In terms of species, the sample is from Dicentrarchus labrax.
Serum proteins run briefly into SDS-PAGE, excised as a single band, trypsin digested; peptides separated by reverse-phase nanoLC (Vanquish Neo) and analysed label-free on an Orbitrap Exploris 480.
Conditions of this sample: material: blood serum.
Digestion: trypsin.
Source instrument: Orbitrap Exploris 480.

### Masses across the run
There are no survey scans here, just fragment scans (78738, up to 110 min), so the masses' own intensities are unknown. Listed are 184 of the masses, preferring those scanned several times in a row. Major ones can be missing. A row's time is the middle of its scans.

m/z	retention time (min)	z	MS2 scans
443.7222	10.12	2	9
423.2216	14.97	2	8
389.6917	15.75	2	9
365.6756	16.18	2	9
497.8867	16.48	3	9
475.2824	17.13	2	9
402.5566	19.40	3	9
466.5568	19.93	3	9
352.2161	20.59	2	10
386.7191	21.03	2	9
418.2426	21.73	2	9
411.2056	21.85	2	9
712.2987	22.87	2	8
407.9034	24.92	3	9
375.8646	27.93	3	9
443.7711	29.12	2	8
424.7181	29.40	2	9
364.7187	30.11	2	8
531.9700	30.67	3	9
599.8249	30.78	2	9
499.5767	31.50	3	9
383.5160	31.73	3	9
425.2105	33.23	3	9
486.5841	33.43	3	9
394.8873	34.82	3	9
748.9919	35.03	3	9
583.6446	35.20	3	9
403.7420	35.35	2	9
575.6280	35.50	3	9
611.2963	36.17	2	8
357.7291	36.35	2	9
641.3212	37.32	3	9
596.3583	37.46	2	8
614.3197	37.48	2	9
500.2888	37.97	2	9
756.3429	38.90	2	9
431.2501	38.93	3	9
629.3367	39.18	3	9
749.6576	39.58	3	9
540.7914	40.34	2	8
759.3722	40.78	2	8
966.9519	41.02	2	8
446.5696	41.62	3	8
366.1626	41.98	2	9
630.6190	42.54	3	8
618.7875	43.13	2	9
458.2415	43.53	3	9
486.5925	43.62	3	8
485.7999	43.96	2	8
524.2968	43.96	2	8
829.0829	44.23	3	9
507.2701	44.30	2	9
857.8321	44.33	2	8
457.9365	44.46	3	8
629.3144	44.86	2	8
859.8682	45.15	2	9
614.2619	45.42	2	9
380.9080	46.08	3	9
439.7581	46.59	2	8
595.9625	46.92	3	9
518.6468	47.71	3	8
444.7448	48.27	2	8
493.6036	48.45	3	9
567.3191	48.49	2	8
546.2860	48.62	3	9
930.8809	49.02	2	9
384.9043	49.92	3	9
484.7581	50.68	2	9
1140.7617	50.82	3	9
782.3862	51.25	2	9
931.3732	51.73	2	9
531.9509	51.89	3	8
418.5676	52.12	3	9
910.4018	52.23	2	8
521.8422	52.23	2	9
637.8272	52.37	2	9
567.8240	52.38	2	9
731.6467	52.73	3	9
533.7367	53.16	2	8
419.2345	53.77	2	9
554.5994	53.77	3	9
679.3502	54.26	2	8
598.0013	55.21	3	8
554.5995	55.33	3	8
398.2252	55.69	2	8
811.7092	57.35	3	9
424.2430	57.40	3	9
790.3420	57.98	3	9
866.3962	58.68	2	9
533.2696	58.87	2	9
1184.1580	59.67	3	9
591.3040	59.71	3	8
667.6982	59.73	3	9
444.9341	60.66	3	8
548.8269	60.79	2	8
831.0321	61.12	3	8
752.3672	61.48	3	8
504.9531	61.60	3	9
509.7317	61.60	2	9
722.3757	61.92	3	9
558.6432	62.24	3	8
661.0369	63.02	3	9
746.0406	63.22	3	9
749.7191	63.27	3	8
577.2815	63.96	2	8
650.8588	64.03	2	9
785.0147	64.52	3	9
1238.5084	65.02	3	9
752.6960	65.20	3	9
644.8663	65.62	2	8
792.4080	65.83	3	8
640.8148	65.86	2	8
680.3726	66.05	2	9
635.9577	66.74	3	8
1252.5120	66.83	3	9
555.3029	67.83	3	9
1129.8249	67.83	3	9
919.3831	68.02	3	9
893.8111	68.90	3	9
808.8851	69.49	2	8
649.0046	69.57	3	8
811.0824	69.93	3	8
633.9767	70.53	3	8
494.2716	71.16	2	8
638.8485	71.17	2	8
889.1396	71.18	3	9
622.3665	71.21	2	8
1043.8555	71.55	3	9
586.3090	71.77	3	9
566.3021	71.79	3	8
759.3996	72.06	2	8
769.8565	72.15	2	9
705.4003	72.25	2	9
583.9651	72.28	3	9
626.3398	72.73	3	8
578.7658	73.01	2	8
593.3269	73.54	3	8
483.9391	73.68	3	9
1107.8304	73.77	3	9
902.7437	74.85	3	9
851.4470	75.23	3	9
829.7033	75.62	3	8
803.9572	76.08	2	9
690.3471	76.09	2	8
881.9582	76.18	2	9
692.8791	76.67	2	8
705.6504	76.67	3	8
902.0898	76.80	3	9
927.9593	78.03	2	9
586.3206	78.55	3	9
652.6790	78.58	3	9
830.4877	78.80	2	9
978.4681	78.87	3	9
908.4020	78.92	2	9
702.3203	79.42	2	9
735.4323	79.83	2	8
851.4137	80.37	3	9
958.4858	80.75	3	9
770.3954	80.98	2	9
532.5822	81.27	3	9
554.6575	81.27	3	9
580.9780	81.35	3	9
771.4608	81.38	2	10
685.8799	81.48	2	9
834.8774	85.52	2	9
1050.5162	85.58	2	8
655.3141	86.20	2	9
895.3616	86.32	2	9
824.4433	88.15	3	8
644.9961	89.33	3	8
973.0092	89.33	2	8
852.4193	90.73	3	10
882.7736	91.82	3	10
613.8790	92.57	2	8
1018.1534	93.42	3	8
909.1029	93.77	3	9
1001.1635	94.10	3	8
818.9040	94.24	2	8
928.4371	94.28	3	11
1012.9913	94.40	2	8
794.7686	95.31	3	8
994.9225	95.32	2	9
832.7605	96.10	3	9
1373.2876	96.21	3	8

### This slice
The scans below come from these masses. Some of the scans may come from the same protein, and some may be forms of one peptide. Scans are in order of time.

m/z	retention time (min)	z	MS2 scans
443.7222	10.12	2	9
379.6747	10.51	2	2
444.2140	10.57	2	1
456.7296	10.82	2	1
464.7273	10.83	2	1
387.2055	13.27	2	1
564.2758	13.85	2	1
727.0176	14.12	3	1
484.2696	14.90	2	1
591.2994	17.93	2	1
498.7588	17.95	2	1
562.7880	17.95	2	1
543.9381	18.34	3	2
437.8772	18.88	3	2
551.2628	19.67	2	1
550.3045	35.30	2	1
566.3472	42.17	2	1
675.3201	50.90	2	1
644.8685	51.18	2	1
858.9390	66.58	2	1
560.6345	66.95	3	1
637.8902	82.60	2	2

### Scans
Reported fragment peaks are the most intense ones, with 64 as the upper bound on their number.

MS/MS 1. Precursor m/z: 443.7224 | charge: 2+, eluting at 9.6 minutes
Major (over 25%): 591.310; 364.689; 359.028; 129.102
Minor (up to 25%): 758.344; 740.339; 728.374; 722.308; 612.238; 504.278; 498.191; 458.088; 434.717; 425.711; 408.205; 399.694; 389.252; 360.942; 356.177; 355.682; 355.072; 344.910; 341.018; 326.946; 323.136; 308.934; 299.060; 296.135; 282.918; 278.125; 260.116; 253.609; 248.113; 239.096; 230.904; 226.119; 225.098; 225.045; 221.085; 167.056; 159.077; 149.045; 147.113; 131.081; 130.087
Fragment assignments: 147.113 = y1+ +K, 389.252 = y3+ +NK, 504.278 = y4+ +D, 591.310 = y5+ +S, 728.374 = y6+ +H, 364.689 = y6++, 408.205 = y7++ +S, 159.077 = b2+ +AS, 296.135 = b3+ +H, 498.191 = b5+ +SD, 612.238 = b6+ +N, 740.339 = b7+ +K, 129.102 = y1-H2O+, 130.087 = y1-NH3+, 355.682 = y6-H2O++, 356.177 = y6-NH3++, 399.694 = y7-NH3++, 278.125 = b3-H2O+, 131.081 = a2+, 434.717 = precursor-H2O++, 225.098 = SH internal
Top hit: ASHSDNKK (very strong)

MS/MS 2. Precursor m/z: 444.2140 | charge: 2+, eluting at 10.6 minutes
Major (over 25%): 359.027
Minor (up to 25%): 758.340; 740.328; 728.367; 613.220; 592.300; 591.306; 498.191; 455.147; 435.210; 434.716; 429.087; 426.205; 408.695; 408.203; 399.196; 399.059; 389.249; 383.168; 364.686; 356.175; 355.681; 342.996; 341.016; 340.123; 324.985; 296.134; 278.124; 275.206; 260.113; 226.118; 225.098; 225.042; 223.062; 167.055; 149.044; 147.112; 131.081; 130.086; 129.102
Fragment assignments: 147.112 = y1+ +K, 275.206 = y2+ +K, 389.249 = y3+ +N, 591.306 = y5+ +SD, 728.367 = y6+ +H, 364.686 = y6++, 408.203 = y7++ +S, 296.134 = b3+ +ASH, 383.168 = b4+ +S, 498.191 = b5+ +D, 740.328 = b7+ +NK, 129.102 = y1-H2O+, 130.086 = y1-NH3+, 355.681 = y6-H2O++, 356.175 = y6-NH3++, 399.196 = y7-H2O++, 278.124 = b3-H2O+, 131.081 = a2+, 434.716 = precursor-H2O++, 435.210 = precursor-NH3++
Top hit: ASHSDNKK picked at isotope +1 (strong)

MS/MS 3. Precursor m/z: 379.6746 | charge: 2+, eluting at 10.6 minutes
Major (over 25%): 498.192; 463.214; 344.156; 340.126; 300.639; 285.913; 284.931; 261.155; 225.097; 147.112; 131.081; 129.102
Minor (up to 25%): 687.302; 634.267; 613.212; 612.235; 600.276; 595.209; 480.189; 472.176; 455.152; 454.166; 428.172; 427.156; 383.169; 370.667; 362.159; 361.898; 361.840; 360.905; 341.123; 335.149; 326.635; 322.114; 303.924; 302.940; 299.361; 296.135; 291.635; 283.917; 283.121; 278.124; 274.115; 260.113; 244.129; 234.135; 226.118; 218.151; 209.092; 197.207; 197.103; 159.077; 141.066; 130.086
Compared with scan 1, this peptide measures about 128.10 Da lighter. Shared peaks include that scan's b2+, b3+, b5+, b6+ and y1+. Shifted by that mass, divided by the ion's charge: that scan's y3+ to 261.155 (y2+ here), y5+ to 463.214 (y4+ here), y6+ to 600.276 (y5+ here), y6++ to 300.639 (y5++ here), y7++ to 344.156 (y6++ here).
Fragment assignments: 147.112 = y1+ +K, 261.155 = y2+ +N, 463.214 = y4+ +SD, 600.276 = y5+ +H, 300.639 = y5++, 687.302 = y6+ +S, 344.156 = y6++, 159.077 = b2+ +AS, 296.135 = b3+ +H, 383.169 = b4+ +S, 498.192 = b5+ +D, 612.235 = b6+ +N, 129.102 = y1-H2O+, 130.086 = y1-NH3+, 244.129 = y2-NH3+, 291.635 = y5-H2O++, 335.149 = y6-H2O++, 141.066 = b2-H2O+, 278.124 = b3-H2O+, 595.209 = b6-NH3+, 131.081 = a2+, 370.667 = precursor-H2O++, 197.103 = SH-CO internal, 225.097 = SH internal, 322.114 = HSD-H2O internal, 340.126 = HSD internal, 427.156 = SHSD internal, 454.166 = HSDN internal
Top hit: ASHSDNK (very strong)

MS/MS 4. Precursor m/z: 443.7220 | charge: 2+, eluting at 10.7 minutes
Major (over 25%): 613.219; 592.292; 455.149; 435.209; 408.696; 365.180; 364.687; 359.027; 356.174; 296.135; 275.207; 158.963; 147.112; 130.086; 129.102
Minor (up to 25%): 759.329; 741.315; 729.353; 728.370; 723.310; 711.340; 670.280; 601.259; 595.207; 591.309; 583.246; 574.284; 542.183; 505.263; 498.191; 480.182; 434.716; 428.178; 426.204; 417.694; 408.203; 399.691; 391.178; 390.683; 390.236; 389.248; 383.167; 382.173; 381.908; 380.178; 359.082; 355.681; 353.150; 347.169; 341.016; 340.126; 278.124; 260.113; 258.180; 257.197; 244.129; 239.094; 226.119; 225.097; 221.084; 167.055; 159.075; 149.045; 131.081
The same precursor as scan 1. Recurring here: that scan's b3+, b5+, y1+, y3+, y5+, y6+, y6++ and y7++.
Fragment assignments: 147.112 = y1+ +K, 275.207 = y2+ +K, 389.248 = y3+ +N, 591.309 = y5+ +SD, 728.370 = y6+ +H, 364.687 = y6++, 408.203 = y7++ +S, 159.075 = b2+ +AS, 296.135 = b3+ +H, 383.167 = b4+ +S, 498.191 = b5+ +D, 129.102 = y1-H2O+, 130.086 = y1-NH3+, 257.197 = y2-H2O+, 258.180 = y2-NH3+, 244.129 = y4-NH3++, 574.284 = y5-NH3+, 711.340 = y6-NH3+, 355.681 = y6-H2O++, 356.174 = y6-NH3++, 399.691 = y7-NH3++, 278.124 = b3-H2O+, 480.182 = b5-H2O+, 595.207 = b6-NH3+, 723.310 = b7-NH3+, 131.081 = a2+, 434.716 = precursor-H2O++, 435.209 = precursor-NH3++, 225.097 = SH internal, 340.126 = HSD internal
Top hit: ASHSDNKK (very strong)

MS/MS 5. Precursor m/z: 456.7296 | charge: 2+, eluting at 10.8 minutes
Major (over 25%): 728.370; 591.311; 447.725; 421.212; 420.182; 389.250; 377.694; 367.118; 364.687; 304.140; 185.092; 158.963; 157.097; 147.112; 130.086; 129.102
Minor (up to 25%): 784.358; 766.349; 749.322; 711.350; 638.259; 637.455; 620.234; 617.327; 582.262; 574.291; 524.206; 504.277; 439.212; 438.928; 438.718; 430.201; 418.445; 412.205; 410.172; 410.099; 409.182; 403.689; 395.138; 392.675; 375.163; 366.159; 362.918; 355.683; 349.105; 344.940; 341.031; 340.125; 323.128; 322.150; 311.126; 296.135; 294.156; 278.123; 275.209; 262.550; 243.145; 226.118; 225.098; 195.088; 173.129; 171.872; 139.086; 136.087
Relative to scan 1, this peptide measures about 26.01 Da heavier. Recurring here: scan 1's y1+, y3+, y4+, y5+, y6+ and y6++. Moved by the same mass: scan 1's b2+ to 185.092, b3+ to 322.150, b5+ to 524.206, b6+ to 638.259, b7+ to 766.349.
Fragment assignments: 147.112 = y1+ +K, 275.209 = y2+ +K, 389.250 = y3+ +N, 504.277 = y4+ +D, 591.311 = y5+ +S, 728.370 = y6+ +H, 364.687 = y6++, 185.092 = b2+ +(+26.02)-AS, 322.150 = b3+ +H, 409.182 = b4+ +S, 524.206 = b5+ +D, 638.259 = b6+ +N, 766.349 = b7+ +K, 129.102 = y1-H2O+, 130.086 = y1-NH3+, 574.291 = y5-NH3+, 711.350 = y6-NH3+, 355.683 = y6-H2O++, 304.140 = b3-H2O+, 620.234 = b6-H2O+, 749.322 = b7-NH3+, 375.163 = b7-NH3++, 157.097 = a2+, 294.156 = a3+, 447.725 = precursor-H2O++, 225.098 = SH internal, 243.145 = NK internal, 340.125 = HSD internal
Top hit: (+26.02)-ASHSDNKK (weak)

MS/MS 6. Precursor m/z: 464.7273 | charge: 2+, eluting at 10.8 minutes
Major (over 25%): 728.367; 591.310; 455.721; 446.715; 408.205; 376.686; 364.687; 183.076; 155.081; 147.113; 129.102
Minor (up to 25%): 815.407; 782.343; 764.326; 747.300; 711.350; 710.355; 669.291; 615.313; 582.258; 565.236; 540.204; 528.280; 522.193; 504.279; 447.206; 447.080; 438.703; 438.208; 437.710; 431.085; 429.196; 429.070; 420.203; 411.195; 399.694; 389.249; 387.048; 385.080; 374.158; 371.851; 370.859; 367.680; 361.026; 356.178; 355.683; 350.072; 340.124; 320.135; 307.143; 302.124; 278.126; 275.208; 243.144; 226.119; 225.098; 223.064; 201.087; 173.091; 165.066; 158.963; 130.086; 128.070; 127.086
Relative to scan 1, this peptide measures about 42.01 Da heavier. Shared peaks include scan 1's y1+, y3+, y4+, y5+, y6+, y6++ and y7++. Moved by the same mass: that scan's b2+ to 201.087, b5+ to 540.204, b7+ to 782.343.
Fragment assignments: 147.113 = y1+ +K, 275.208 = y2+ +K, 389.249 = y3+ +N, 504.279 = y4+ +D, 591.310 = y5+ +S, 728.367 = y6+ +H, 364.687 = y6++, 815.407 = y7+ +S, 408.205 = y7++, 201.087 = b2+ +(+42.01)-AS, 540.204 = b5+ +HSD, 782.343 = b7+ +NK, 129.102 = y1-H2O+, 130.086 = y1-NH3+, 710.355 = y6-H2O+, 355.683 = y6-H2O++, 356.178 = y6-NH3++, 399.694 = y7-NH3++, 183.076 = b2-H2O+, 320.135 = b3-H2O+, 522.193 = b5-H2O+, 764.326 = b7-H2O+, 173.091 = a2+, 455.721 = precursor-H2O++, 225.098 = SH internal, 243.144 = NK internal, 340.124 = HSD internal
Top hit: (+42.01)-ASHSDNKK (strong)

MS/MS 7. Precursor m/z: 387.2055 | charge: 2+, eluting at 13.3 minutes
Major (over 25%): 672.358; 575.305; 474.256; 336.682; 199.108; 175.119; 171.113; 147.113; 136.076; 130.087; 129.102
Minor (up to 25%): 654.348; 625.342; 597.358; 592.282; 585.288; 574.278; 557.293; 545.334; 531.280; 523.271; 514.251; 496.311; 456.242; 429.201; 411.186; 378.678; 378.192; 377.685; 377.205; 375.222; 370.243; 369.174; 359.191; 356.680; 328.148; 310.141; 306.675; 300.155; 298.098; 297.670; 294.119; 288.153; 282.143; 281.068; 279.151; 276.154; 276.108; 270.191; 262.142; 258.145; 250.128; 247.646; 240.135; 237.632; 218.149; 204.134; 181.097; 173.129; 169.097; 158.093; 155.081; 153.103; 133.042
Fragment assignments: none made
Top hit: none found

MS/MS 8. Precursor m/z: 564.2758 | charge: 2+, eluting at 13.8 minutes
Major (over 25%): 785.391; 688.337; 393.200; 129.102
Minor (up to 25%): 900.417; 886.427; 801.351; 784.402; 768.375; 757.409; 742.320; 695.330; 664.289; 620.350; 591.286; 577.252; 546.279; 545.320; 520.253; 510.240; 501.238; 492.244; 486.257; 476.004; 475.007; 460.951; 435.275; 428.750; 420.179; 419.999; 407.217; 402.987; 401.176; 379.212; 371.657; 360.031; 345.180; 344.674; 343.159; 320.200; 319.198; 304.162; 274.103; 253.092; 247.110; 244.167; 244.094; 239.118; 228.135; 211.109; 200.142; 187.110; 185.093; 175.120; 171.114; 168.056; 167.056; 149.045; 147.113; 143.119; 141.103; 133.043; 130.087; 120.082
Fragment assignments: 175.120 = y1+ +R, 520.253 = y5+, 591.286 = y6+ +A, 688.337 = y7+ +P, 344.674 = y7++, 785.391 = y8+ +P, 393.200 = y8++, 900.417 = y9+ +D, 228.135 = b2+ +VQ, 343.159 = b3+ +D, 695.330 = b7+, 768.375 = y8-NH3+, 211.109 = b2-NH3+, 200.142 = a2+, 244.094 = QD internal
Top hit: VQDPPASGSNR (very strong)

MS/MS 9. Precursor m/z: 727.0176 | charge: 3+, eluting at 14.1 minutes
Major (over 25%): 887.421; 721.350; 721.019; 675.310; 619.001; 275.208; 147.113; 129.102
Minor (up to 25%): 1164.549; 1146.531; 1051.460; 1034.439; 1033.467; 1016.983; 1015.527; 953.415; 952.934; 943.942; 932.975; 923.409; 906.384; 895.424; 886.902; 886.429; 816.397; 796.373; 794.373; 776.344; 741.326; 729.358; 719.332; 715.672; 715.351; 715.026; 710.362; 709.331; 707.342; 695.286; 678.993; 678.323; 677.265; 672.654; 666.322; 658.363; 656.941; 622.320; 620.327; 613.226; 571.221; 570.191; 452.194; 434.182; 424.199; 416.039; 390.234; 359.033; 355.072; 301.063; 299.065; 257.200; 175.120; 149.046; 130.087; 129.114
Fragment assignments: 147.113 = y1+ +K, 275.208 = y2+ +K, 390.234 = y3+ +N(+0.98), 729.358 = y6+ +HSD, 816.397 = y7+ +S, 887.421 = y8+ +A, 1015.527 = y9+ +K, 932.975 = y16++, 622.320 = y16+++, 452.194 = b4+, 695.286 = b6+ +QD, 923.409 = b8+ +VE, 1051.460 = b9+ +Q, 1164.549 = b10+ +L, 794.373 = b14++, 895.424 = b16++ +SD, 952.934 = b17++ +N(+0.98), 1016.983 = b18++ +K, 129.102 = y1-H2O+, 130.087 = y1-NH3+, 257.200 = y2-H2O+, 620.327 = y11-NH3++, 434.182 = b4-H2O+, 677.265 = b6-H2O+, 776.344 = b7-H2O+, 906.384 = b8-NH3+, 1033.467 = b9-H2O+, 1034.439 = b9-NH3+, 1146.531 = b10-H2O+, 886.429 = b16-H2O++, 886.902 = b16-NH3++, 943.942 = b17-H2O++, 424.199 = a4+, 721.019 = precursor-H2O+++, 721.350 = precursor-NH3+++
Top hit: EGQHQDVEQLKASHSDN(+0.98)KK (very strong)

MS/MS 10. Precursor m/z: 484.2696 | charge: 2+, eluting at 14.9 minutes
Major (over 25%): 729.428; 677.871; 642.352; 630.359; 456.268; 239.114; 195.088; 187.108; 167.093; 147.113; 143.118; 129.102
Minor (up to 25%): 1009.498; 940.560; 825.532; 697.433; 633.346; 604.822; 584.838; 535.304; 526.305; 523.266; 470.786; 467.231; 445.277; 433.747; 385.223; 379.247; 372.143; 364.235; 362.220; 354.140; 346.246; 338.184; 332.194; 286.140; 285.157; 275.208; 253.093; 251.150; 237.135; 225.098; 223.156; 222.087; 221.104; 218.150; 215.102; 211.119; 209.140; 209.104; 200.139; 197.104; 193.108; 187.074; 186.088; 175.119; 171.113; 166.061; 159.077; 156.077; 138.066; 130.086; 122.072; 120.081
Fragment assignments: 147.113 = y1+ +K, 218.150 = y2+ +A, 332.194 = y3+ +N, 445.277 = y4+ +I, 630.359 = y6+ +GQ, 729.428 = y7+ +V, 433.747 = y8++ +H, 239.114 = b2+ +TH, 338.184 = b3+ +V, 523.266 = b5+ +GQ, 129.102 = y1-H2O+, 130.086 = y1-NH3+, 200.139 = y2-H2O+, 221.104 = b2-H2O+, 211.119 = a2+, 285.157 = VGQ internal
Top hit: THVGQINAK (very strong)

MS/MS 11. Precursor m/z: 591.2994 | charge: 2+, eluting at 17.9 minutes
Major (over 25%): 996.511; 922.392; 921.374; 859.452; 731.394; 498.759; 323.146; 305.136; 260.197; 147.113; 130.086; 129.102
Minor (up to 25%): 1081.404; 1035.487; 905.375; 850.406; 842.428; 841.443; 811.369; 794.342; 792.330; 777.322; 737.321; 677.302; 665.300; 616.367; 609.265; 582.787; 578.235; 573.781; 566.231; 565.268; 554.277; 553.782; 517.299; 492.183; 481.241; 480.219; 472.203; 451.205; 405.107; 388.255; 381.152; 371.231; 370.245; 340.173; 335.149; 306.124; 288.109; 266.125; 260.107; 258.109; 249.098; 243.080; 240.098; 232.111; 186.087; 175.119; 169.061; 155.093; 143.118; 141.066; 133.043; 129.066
Fragment assignments: 147.113 = y1+ +K, 260.197 = y2+ +L, 388.255 = y3+ +Q, 517.299 = y4+ +E, 616.367 = y5+ +V, 731.394 = y6+ +D, 859.452 = y7+ +Q, 996.511 = y8+ +H, 498.759 = y8++, 186.087 = b2+ +GQ, 323.146 = b3+ +H, 451.205 = b4+ +Q, 566.231 = b5+ +D, 665.300 = b6+ +V, 794.342 = b7+ +E, 1035.487 = b9+ +QL, 129.102 = y1-H2O+, 130.086 = y1-NH3+, 370.245 = y3-H2O+, 371.231 = y3-NH3+, 841.443 = y7-H2O+, 842.428 = y7-NH3+, 553.782 = y9-H2O++, 554.277 = y9-NH3++, 169.061 = b2-NH3+, 305.136 = b3-H2O+, 777.322 = b7-NH3+, 905.375 = b8-NH3+, 582.787 = precursor-NH3++, 240.098 = EQ-H2O internal, 258.109 = EQ internal, 266.125 = QH internal, 381.152 = HQD internal, 472.203 = QDVE internal, 480.219 = HQDV internal
Top hit: GQHQDVEQLK (very strong)

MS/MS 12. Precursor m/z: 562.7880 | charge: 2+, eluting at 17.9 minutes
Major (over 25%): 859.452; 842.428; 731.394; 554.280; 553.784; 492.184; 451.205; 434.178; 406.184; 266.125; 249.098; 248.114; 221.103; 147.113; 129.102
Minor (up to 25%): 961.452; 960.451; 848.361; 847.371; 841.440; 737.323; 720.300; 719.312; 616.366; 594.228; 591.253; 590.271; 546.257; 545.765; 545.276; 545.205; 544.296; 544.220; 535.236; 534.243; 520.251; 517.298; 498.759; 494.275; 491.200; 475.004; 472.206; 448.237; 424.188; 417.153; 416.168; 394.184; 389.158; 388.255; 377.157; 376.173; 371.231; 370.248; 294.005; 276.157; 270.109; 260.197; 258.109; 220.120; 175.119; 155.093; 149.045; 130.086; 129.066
Relative to scan 11, this peptide measures about 57.02 Da lighter. The peaks in common include scan 11's y1+, y2+, y3+, y4+, y5+, y6+, y7+ and y8++. Moved by the same mass: that scan's b3+ to 266.125 (b2+ here), b4+ to 394.184 (b3+ here), b7+ to 737.323 (b6+ here).
Fragment assignments: 147.113 = y1+ +K, 260.197 = y2+ +L, 388.255 = y3+ +Q, 517.298 = y4+ +E, 616.366 = y5+ +V, 731.394 = y6+ +D, 859.452 = y7+ +Q, 498.759 = y8++ +H, 266.125 = b2+ +QH, 394.184 = b3+ +Q, 737.323 = b6+ +DVE, 129.102 = y1-H2O+, 130.086 = y1-NH3+, 370.248 = y3-H2O+, 371.231 = y3-NH3+, 841.440 = y7-H2O+, 842.428 = y7-NH3+, 248.114 = b2-H2O+, 249.098 = b2-NH3+, 376.173 = b3-H2O+, 377.157 = b3-NH3+, 491.200 = b4-H2O+, 492.184 = b4-NH3+, 590.271 = b5-H2O+, 591.253 = b5-NH3+, 719.312 = b6-H2O+, 720.300 = b6-NH3+, 847.371 = b7-H2O+, 848.361 = b7-NH3+, 424.188 = b7-H2O++, 960.451 = b8-H2O+, 553.784 = precursor-H2O++, 554.280 = precursor-NH3++, 258.109 = EQ internal, 472.206 = QDVE internal, 961.452 = b8-H2O+ isotope
Top hit: QHQDVEQLK (very strong)

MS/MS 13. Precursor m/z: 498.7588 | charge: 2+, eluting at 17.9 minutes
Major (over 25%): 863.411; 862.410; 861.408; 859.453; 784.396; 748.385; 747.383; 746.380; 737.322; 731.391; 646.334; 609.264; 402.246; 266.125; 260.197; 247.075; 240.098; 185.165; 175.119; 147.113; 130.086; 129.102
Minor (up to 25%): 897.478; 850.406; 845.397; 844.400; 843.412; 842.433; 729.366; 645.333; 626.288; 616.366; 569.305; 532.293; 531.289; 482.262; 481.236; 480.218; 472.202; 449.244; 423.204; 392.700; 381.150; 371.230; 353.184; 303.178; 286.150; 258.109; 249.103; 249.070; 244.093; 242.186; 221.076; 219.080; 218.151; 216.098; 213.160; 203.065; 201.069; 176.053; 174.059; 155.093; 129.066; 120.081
Compared with scan 12, this peptide measures about 128.06 Da lighter. Shared peaks include that scan's y1+, y2+, y5+, y6+ and y7+. Moved by the same mass: that scan's b3+ to 266.125 (b2+ here), b6+ to 609.264 (b5+ here).
Fragment assignments: 147.113 = y1+ +K, 260.197 = y2+ +L, 616.366 = y5+ +VEQ, 731.391 = y6+ +D, 859.453 = y7+ +Q, 266.125 = b2+ +HQ, 381.150 = b3+ +D, 480.218 = b4+ +V, 609.264 = b5+ +E, 737.322 = b6+ +Q, 850.406 = b7+ +L, 129.102 = y1-H2O+, 130.086 = y1-NH3+, 242.186 = y2-H2O+, 371.230 = y3-NH3+, 842.433 = y7-NH3+, 472.202 = QDVE internal
Top hit: HQDVEQLK (very strong)

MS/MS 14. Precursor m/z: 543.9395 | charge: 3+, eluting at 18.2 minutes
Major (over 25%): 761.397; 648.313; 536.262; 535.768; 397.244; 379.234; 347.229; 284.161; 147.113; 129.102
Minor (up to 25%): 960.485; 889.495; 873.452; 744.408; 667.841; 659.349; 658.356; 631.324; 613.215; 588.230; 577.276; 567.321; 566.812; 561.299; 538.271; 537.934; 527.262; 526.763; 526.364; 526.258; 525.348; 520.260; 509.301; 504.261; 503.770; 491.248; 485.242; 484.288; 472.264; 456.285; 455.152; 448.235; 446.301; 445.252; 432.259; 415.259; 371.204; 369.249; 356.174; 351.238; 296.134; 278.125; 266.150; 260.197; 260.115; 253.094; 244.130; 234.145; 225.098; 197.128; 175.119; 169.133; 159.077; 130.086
Fragment assignments: 175.119 = y1+ +R, 448.235 = y3+ +C(+57.02)L, 577.276 = y4+ +E, 648.313 = y5+ +A, 761.397 = y6+ +L, 889.495 = y7+ +K, 445.252 = y7++, 509.301 = y8++ +K, 566.812 = y9++ +N(+0.98), 667.841 = y11++ +SD, 491.248 = y12+++ +H, 520.260 = y13+++ +S, 159.077 = b2+ +AS, 296.134 = b3+ +H, 613.215 = b6+ +SDN(+0.98), 278.125 = b3-H2O+, 537.934 = precursor-H2O+++, 455.152 = HSDN(+0.98) internal, 538.271 = precursor-H2O+++ isotope
Top hit: ASHSDN(+0.98)KKLAEC(+57.02)LR (very strong)

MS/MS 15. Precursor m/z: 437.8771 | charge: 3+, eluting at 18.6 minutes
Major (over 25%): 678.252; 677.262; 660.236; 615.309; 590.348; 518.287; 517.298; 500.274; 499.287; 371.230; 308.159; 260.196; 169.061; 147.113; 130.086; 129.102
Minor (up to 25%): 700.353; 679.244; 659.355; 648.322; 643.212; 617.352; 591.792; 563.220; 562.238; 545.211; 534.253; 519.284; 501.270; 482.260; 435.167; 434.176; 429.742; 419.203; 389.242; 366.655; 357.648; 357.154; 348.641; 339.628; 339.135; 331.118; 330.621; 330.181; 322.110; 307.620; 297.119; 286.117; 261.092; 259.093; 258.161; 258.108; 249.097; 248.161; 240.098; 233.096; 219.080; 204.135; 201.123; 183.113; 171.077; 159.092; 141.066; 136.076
Relative to scan 11, this peptide measures about 130.03 Da heavier. The peaks in common include that scan's y1+ and y2+. Moved by the same mass: that scan's y3+ to 518.287 (y4+ here).
Fragment assignments: 147.113 = y1+ +K, 260.196 = y2+ +L, 389.242 = y3+ +Q(+0.98), 518.287 = y4+ +E, 617.352 = y5+ +V, 591.792 = y10++, 129.102 = y1-H2O+, 130.086 = y1-NH3+, 371.230 = y3-H2O+, 500.274 = y4-H2O+, 169.061 = b2-H2O+, 297.119 = b3-H2O+, 434.176 = b4-H2O+, 435.167 = b4-NH3+, 562.238 = b5-H2O+, 563.220 = b5-NH3+, 677.262 = b6-H2O+, 678.252 = b6-NH3+, 339.135 = b6-H2O++, 339.628 = b6-NH3++, 259.093 = EQ(+0.98) internal
Top hit: EGQHQDVEQ(+0.98)LK (strong)

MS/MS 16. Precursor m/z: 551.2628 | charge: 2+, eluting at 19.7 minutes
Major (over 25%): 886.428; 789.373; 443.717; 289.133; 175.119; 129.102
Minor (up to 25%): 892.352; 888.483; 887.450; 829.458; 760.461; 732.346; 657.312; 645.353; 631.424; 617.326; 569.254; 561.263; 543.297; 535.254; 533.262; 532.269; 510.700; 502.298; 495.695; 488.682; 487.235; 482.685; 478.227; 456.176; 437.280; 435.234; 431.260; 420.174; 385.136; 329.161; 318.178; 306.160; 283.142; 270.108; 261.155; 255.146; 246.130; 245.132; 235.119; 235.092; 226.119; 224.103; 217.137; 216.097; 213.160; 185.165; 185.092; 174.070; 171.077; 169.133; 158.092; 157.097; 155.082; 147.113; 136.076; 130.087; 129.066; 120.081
Fragment assignments: 147.113 = y1+ +K, 261.155 = y2+ +N, 318.178 = y3+ +G, 431.260 = y4+ +L, 502.298 = y5+ +A, 617.326 = y6+ +D, 732.346 = y7+ +D, 789.373 = y8+ +G, 886.428 = y9+ +P, 443.717 = y9++, 487.235 = y10++ +S, 129.066 = b2+ +AG, 216.097 = b3+ +S, 129.102 = y1-H2O+, 130.087 = y1-NH3+, 478.227 = y10-H2O++, 270.108 = PGD internal, 385.136 = PGDD internal, 456.176 = PGDDA internal, 569.254 = PGDDAL internal
Top hit: AGSPGDDALGNK (very strong)

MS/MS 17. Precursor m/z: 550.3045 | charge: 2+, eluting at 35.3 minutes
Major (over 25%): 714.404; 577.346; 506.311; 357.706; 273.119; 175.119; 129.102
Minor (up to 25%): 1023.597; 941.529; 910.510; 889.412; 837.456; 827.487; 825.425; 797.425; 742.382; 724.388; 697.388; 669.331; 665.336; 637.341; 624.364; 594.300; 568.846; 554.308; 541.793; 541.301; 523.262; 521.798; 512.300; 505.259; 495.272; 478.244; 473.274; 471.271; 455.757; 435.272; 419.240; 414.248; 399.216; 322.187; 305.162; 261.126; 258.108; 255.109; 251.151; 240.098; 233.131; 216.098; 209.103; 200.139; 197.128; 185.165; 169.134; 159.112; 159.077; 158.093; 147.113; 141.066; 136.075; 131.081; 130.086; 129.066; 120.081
Fragment assignments: 175.119 = y1+ +R, 322.187 = y2+ +F, 714.404 = y6+, 357.706 = y6++, 158.093 = y1-NH3+, 305.162 = y2-NH3+, 697.388 = y6-NH3+, 541.301 = precursor-H2O++, 541.793 = precursor-NH3++, 120.081 = imm(F)
Top hit: QISGLAHAFR (weak)

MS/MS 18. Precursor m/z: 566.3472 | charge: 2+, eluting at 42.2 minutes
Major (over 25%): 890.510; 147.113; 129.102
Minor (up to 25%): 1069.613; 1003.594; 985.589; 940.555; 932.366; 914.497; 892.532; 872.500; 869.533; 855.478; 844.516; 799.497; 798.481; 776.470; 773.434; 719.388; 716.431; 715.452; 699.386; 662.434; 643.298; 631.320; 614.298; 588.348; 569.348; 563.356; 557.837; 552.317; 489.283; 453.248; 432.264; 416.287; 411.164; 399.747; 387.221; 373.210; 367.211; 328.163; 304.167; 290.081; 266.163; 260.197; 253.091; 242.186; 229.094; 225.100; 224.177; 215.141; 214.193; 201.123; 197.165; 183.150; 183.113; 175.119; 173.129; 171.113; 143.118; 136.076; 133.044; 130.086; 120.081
Fragment assignments: 147.113 = y1+ +K, 260.197 = y2+ +I, 416.287 = y4+ +GV, 563.356 = y5+ +F, 776.470 = y7+ +NV, 890.510 = y8+ +N, 1003.594 = y9+ +I, 242.186 = b2+ +KI, 569.348 = b5+ +NNV, 773.434 = b7+ +FG, 387.221 = b7++, 872.500 = b8+ +V, 985.589 = b9+ +I, 129.102 = y1-H2O+, 130.086 = y1-NH3+, 224.177 = b2-H2O+, 453.248 = b4-NH3+, 552.317 = b5-NH3+, 699.386 = b6-NH3+, 855.478 = b8-NH3+, 214.193 = a2+, 557.837 = precursor-NH3++, 229.094 = NN internal, 304.167 = VFG internal, 328.163 = NNV internal, 120.081 = imm(F)
Top hit: KINNVFGVIK (very strong)

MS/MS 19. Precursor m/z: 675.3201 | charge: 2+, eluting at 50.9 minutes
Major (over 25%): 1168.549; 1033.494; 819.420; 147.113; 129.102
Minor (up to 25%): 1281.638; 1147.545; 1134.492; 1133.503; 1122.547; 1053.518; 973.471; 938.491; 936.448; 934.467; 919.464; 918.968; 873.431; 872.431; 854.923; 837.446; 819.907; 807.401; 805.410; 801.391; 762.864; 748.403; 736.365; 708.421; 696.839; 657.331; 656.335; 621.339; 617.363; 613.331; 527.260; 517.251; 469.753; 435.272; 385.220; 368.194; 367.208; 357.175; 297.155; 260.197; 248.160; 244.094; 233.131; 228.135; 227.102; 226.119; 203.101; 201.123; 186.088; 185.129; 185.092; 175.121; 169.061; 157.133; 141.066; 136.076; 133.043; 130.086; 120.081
Fragment assignments: 175.121 = y1+ +R, 435.272 = y3+ +LF, 621.339 = y5+ +AD, 736.365 = y6+ +D, 807.401 = y7+ +A, 936.448 = y8+ +E, 1033.494 = y9+ +P, 517.251 = y9++, 1147.545 = y10+ +N, 203.101 = b2+ +TT, 185.092 = b2-H2O+, 120.081 = imm(F)
Top hit: TTNPEADADLFR (very strong)

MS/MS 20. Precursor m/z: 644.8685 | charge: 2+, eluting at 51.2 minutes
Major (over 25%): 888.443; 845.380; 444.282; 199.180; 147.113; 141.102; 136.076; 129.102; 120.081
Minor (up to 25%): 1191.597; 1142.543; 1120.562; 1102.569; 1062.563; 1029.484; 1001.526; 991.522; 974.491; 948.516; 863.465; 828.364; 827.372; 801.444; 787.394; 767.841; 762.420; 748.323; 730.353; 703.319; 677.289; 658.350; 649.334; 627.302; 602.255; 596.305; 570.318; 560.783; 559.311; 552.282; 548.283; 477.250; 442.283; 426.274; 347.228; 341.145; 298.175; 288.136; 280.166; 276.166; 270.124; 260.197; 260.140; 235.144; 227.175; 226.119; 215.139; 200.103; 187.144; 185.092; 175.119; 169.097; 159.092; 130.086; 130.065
Fragment assignments: 147.113 = y1+ +K, 477.250 = y5+, 548.283 = y6+ +A, 649.334 = y7+ +T, 762.420 = y8+ +I, 863.465 = y9+ +T, 991.522 = y10+ +Q, 1062.563 = y11+ +A, 227.175 = b2+ +IL, 426.274 = b4+ +AQ, 129.102 = y1-H2O+, 130.086 = y1-NH3+, 974.491 = y10-NH3+, 199.180 = a2+
Top hit: ILAQTITAGMAAK (very strong)

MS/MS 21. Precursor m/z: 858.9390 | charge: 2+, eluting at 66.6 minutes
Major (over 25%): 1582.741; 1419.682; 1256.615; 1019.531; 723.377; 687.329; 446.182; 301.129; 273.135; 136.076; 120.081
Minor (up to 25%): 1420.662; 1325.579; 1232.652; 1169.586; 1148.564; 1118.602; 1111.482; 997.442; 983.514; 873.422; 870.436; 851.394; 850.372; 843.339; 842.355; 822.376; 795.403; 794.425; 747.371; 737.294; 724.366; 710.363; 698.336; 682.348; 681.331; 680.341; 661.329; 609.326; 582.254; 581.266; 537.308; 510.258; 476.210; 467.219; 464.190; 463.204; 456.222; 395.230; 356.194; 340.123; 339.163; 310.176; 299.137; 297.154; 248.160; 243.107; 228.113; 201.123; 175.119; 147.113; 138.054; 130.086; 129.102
Fragment assignments: 147.113 = y1+ +K, 310.176 = y2+ +Y, 537.308 = y5+ +GGI, 723.377 = y6+ +W, 794.425 = y7+ +A, 1019.531 = y9+ +PQ, 1118.602 = y10+ +V, 1232.652 = y11+ +N, 698.336 = b7+, 795.403 = b8+ +P, 129.102 = y1-H2O+, 130.086 = y1-NH3+, 339.163 = b4-H2O+, 467.219 = b5-H2O+, 581.266 = b6-H2O+, 582.254 = b6-NH3+, 680.341 = b7-H2O+, 681.331 = b7-NH3+, 243.107 = GGQ internal, 297.154 = PQA internal, 301.129 = WGG internal, 356.194 = LGGQ internal, 136.076 = imm(Y)
Top hit: ELGGQNVPQAWGGIYK (very strong)

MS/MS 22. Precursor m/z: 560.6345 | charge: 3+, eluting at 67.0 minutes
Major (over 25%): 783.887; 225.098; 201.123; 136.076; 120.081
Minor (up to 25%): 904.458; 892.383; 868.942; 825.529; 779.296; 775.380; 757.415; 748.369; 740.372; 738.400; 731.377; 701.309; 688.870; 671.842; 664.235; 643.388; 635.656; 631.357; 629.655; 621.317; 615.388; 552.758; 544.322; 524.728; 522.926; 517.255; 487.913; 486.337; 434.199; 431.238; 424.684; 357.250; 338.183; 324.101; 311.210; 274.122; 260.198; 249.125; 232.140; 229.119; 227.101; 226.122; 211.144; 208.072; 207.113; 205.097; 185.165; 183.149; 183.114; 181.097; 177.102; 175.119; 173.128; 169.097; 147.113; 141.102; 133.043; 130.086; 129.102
Fragment assignments: 175.119 = y1+ +R, 431.238 = y4+ +GAQ, 544.322 = y5+ +I, 643.388 = y6+ +V, 631.357 = y11++, 688.870 = y12++ +D, 738.400 = y13++ +V, 205.097 = b2+ +GF, 177.102 = a2+, 120.081 = imm(F), 136.076 = imm(Y)
Top hit: GFVDADRYLVIGAQR (strong)

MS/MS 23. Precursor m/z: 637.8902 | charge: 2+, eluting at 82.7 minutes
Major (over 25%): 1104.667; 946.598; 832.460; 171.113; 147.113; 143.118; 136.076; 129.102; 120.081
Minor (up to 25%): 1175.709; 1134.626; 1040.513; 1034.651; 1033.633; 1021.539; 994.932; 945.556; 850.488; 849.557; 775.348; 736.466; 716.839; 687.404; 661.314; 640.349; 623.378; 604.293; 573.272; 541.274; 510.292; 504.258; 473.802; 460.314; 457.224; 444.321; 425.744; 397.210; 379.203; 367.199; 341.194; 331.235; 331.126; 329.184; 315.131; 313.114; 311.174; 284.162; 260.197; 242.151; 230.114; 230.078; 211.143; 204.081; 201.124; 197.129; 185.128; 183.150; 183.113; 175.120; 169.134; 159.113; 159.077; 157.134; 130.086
Fragment assignments: 147.113 = y1+ +K, 260.197 = y2+ +I, 460.314 = y4+ +SL, 623.378 = y5+ +Y, 736.466 = y6+ +L, 849.557 = y7+ +L, 946.598 = y8+ +P, 473.802 = y8++, 1033.633 = y9+ +S, 1104.667 = y10+ +A, 1175.709 = y11+ +A, 171.113 = b2+ +VA, 242.151 = b3+ +A, 329.184 = b4+ +S, 129.102 = y1-H2O+, 130.086 = y1-NH3+, 311.174 = b4-H2O+, 143.118 = a2+, 159.077 = AS internal, 183.113 = SL-H2O internal, 183.150 = PL-CO internal, 201.124 = SL internal, 211.143 = PL internal, 230.114 = AAS internal, 136.076 = imm(Y)
Top hit: VAASPLLYSLIK (very strong)

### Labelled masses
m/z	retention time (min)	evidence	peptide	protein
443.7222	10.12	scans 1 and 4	ASHSDNKK	Saxitoxin and tetrodotoxin-binding protein 1 (A0A8C4IPC3)
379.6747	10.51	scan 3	ASHSDNK	Saxitoxin and tetrodotoxin-binding protein 1 (A0A8C4IPC3)
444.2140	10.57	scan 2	ASHSDNKK picked at isotope +1	Saxitoxin and tetrodotoxin-binding protein 1 (A0A8C4IPC3)
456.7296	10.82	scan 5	(+26.02)-ASHSDNKK (uncertain)	Saxitoxin and tetrodotoxin-binding protein 1 (A0A8C4IPC3), if the peptide is right
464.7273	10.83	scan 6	(+42.01)-ASHSDNKK	Saxitoxin and tetrodotoxin-binding protein 1 (A0A8C4IPC3)
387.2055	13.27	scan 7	unlabelled	-
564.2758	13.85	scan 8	VQDPPASGSNR	Transferrin receptor protein 1 (A0A8C4GG21)
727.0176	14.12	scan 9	EGQHQDVEQLKASHSDN(+0.98)KK	Saxitoxin and tetrodotoxin-binding protein 1 (A0A8C4IPC3)
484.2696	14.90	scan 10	THVGQINAK	Transferrin receptor protein 1 (A0A8C4GG21)
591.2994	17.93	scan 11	GQHQDVEQLK	Saxitoxin and tetrodotoxin-binding protein 1 (A0A8C4IPC3)
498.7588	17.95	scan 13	HQDVEQLK	Saxitoxin and tetrodotoxin-binding protein 1 (A0A8C4IPC3)
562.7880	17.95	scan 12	QHQDVEQLK	Saxitoxin and tetrodotoxin-binding protein 1 (A0A8C4IPC3)
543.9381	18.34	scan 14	ASHSDN(+0.98)KKLAEC(+57.02)LR	Saxitoxin and tetrodotoxin-binding protein 1 (A0A8C4IPC3)
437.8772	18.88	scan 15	EGQHQDVEQ(+0.98)LK	Saxitoxin and tetrodotoxin-binding protein 1 (A0A8C4IPC3)
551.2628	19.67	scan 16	AGSPGDDALGNK	Transferrin receptor protein 1 (A0A8C4GG21)
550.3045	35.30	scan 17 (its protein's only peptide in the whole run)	QISGLAHAFR (only a guess)	slc25a28, if the peptide is right (rests on one peptide)
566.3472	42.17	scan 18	KINNVFGVIK	Transferrin receptor protein 1 (A0A8C4GG21)
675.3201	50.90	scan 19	TTNPEADADLFR	Transferrin receptor protein 1 (A0A8C4GG21)
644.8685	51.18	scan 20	ILAQTITAGMAAK	Transferrin receptor protein 1 (A0A8C4GG21)
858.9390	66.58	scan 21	ELGGQNVPQAWGGIYK	Transferrin receptor protein 1 (A0A8C4GG21)
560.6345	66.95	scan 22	GFVDADRYLVIGAQR	Transferrin receptor protein 1 (A0A8C4GG21)
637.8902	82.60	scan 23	VAASPLLYSLIK	Transferrin receptor protein 1 (A0A8C4GG21)

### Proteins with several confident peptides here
- Scans 1, 2, 3, 4, 6, 9, 11, 12, 13, 14 and 15: 8 peptides of Saxitoxin and tetrodotoxin-binding protein 1 (A0A8C4IPC3). These scans cover residues 154-178 of its 212 residues. Scan 5 may belong here too.
- Scans 8, 10, 16, 18, 19, 20, 21, 22 and 23: 9 peptides of Transferrin receptor protein 1 (A0A8C4GG21). These scans cover residues 161-172, 193-203, 333-345, 349-364, 384-408, 495-506, 623-631 and 731-742 of its 770 residues.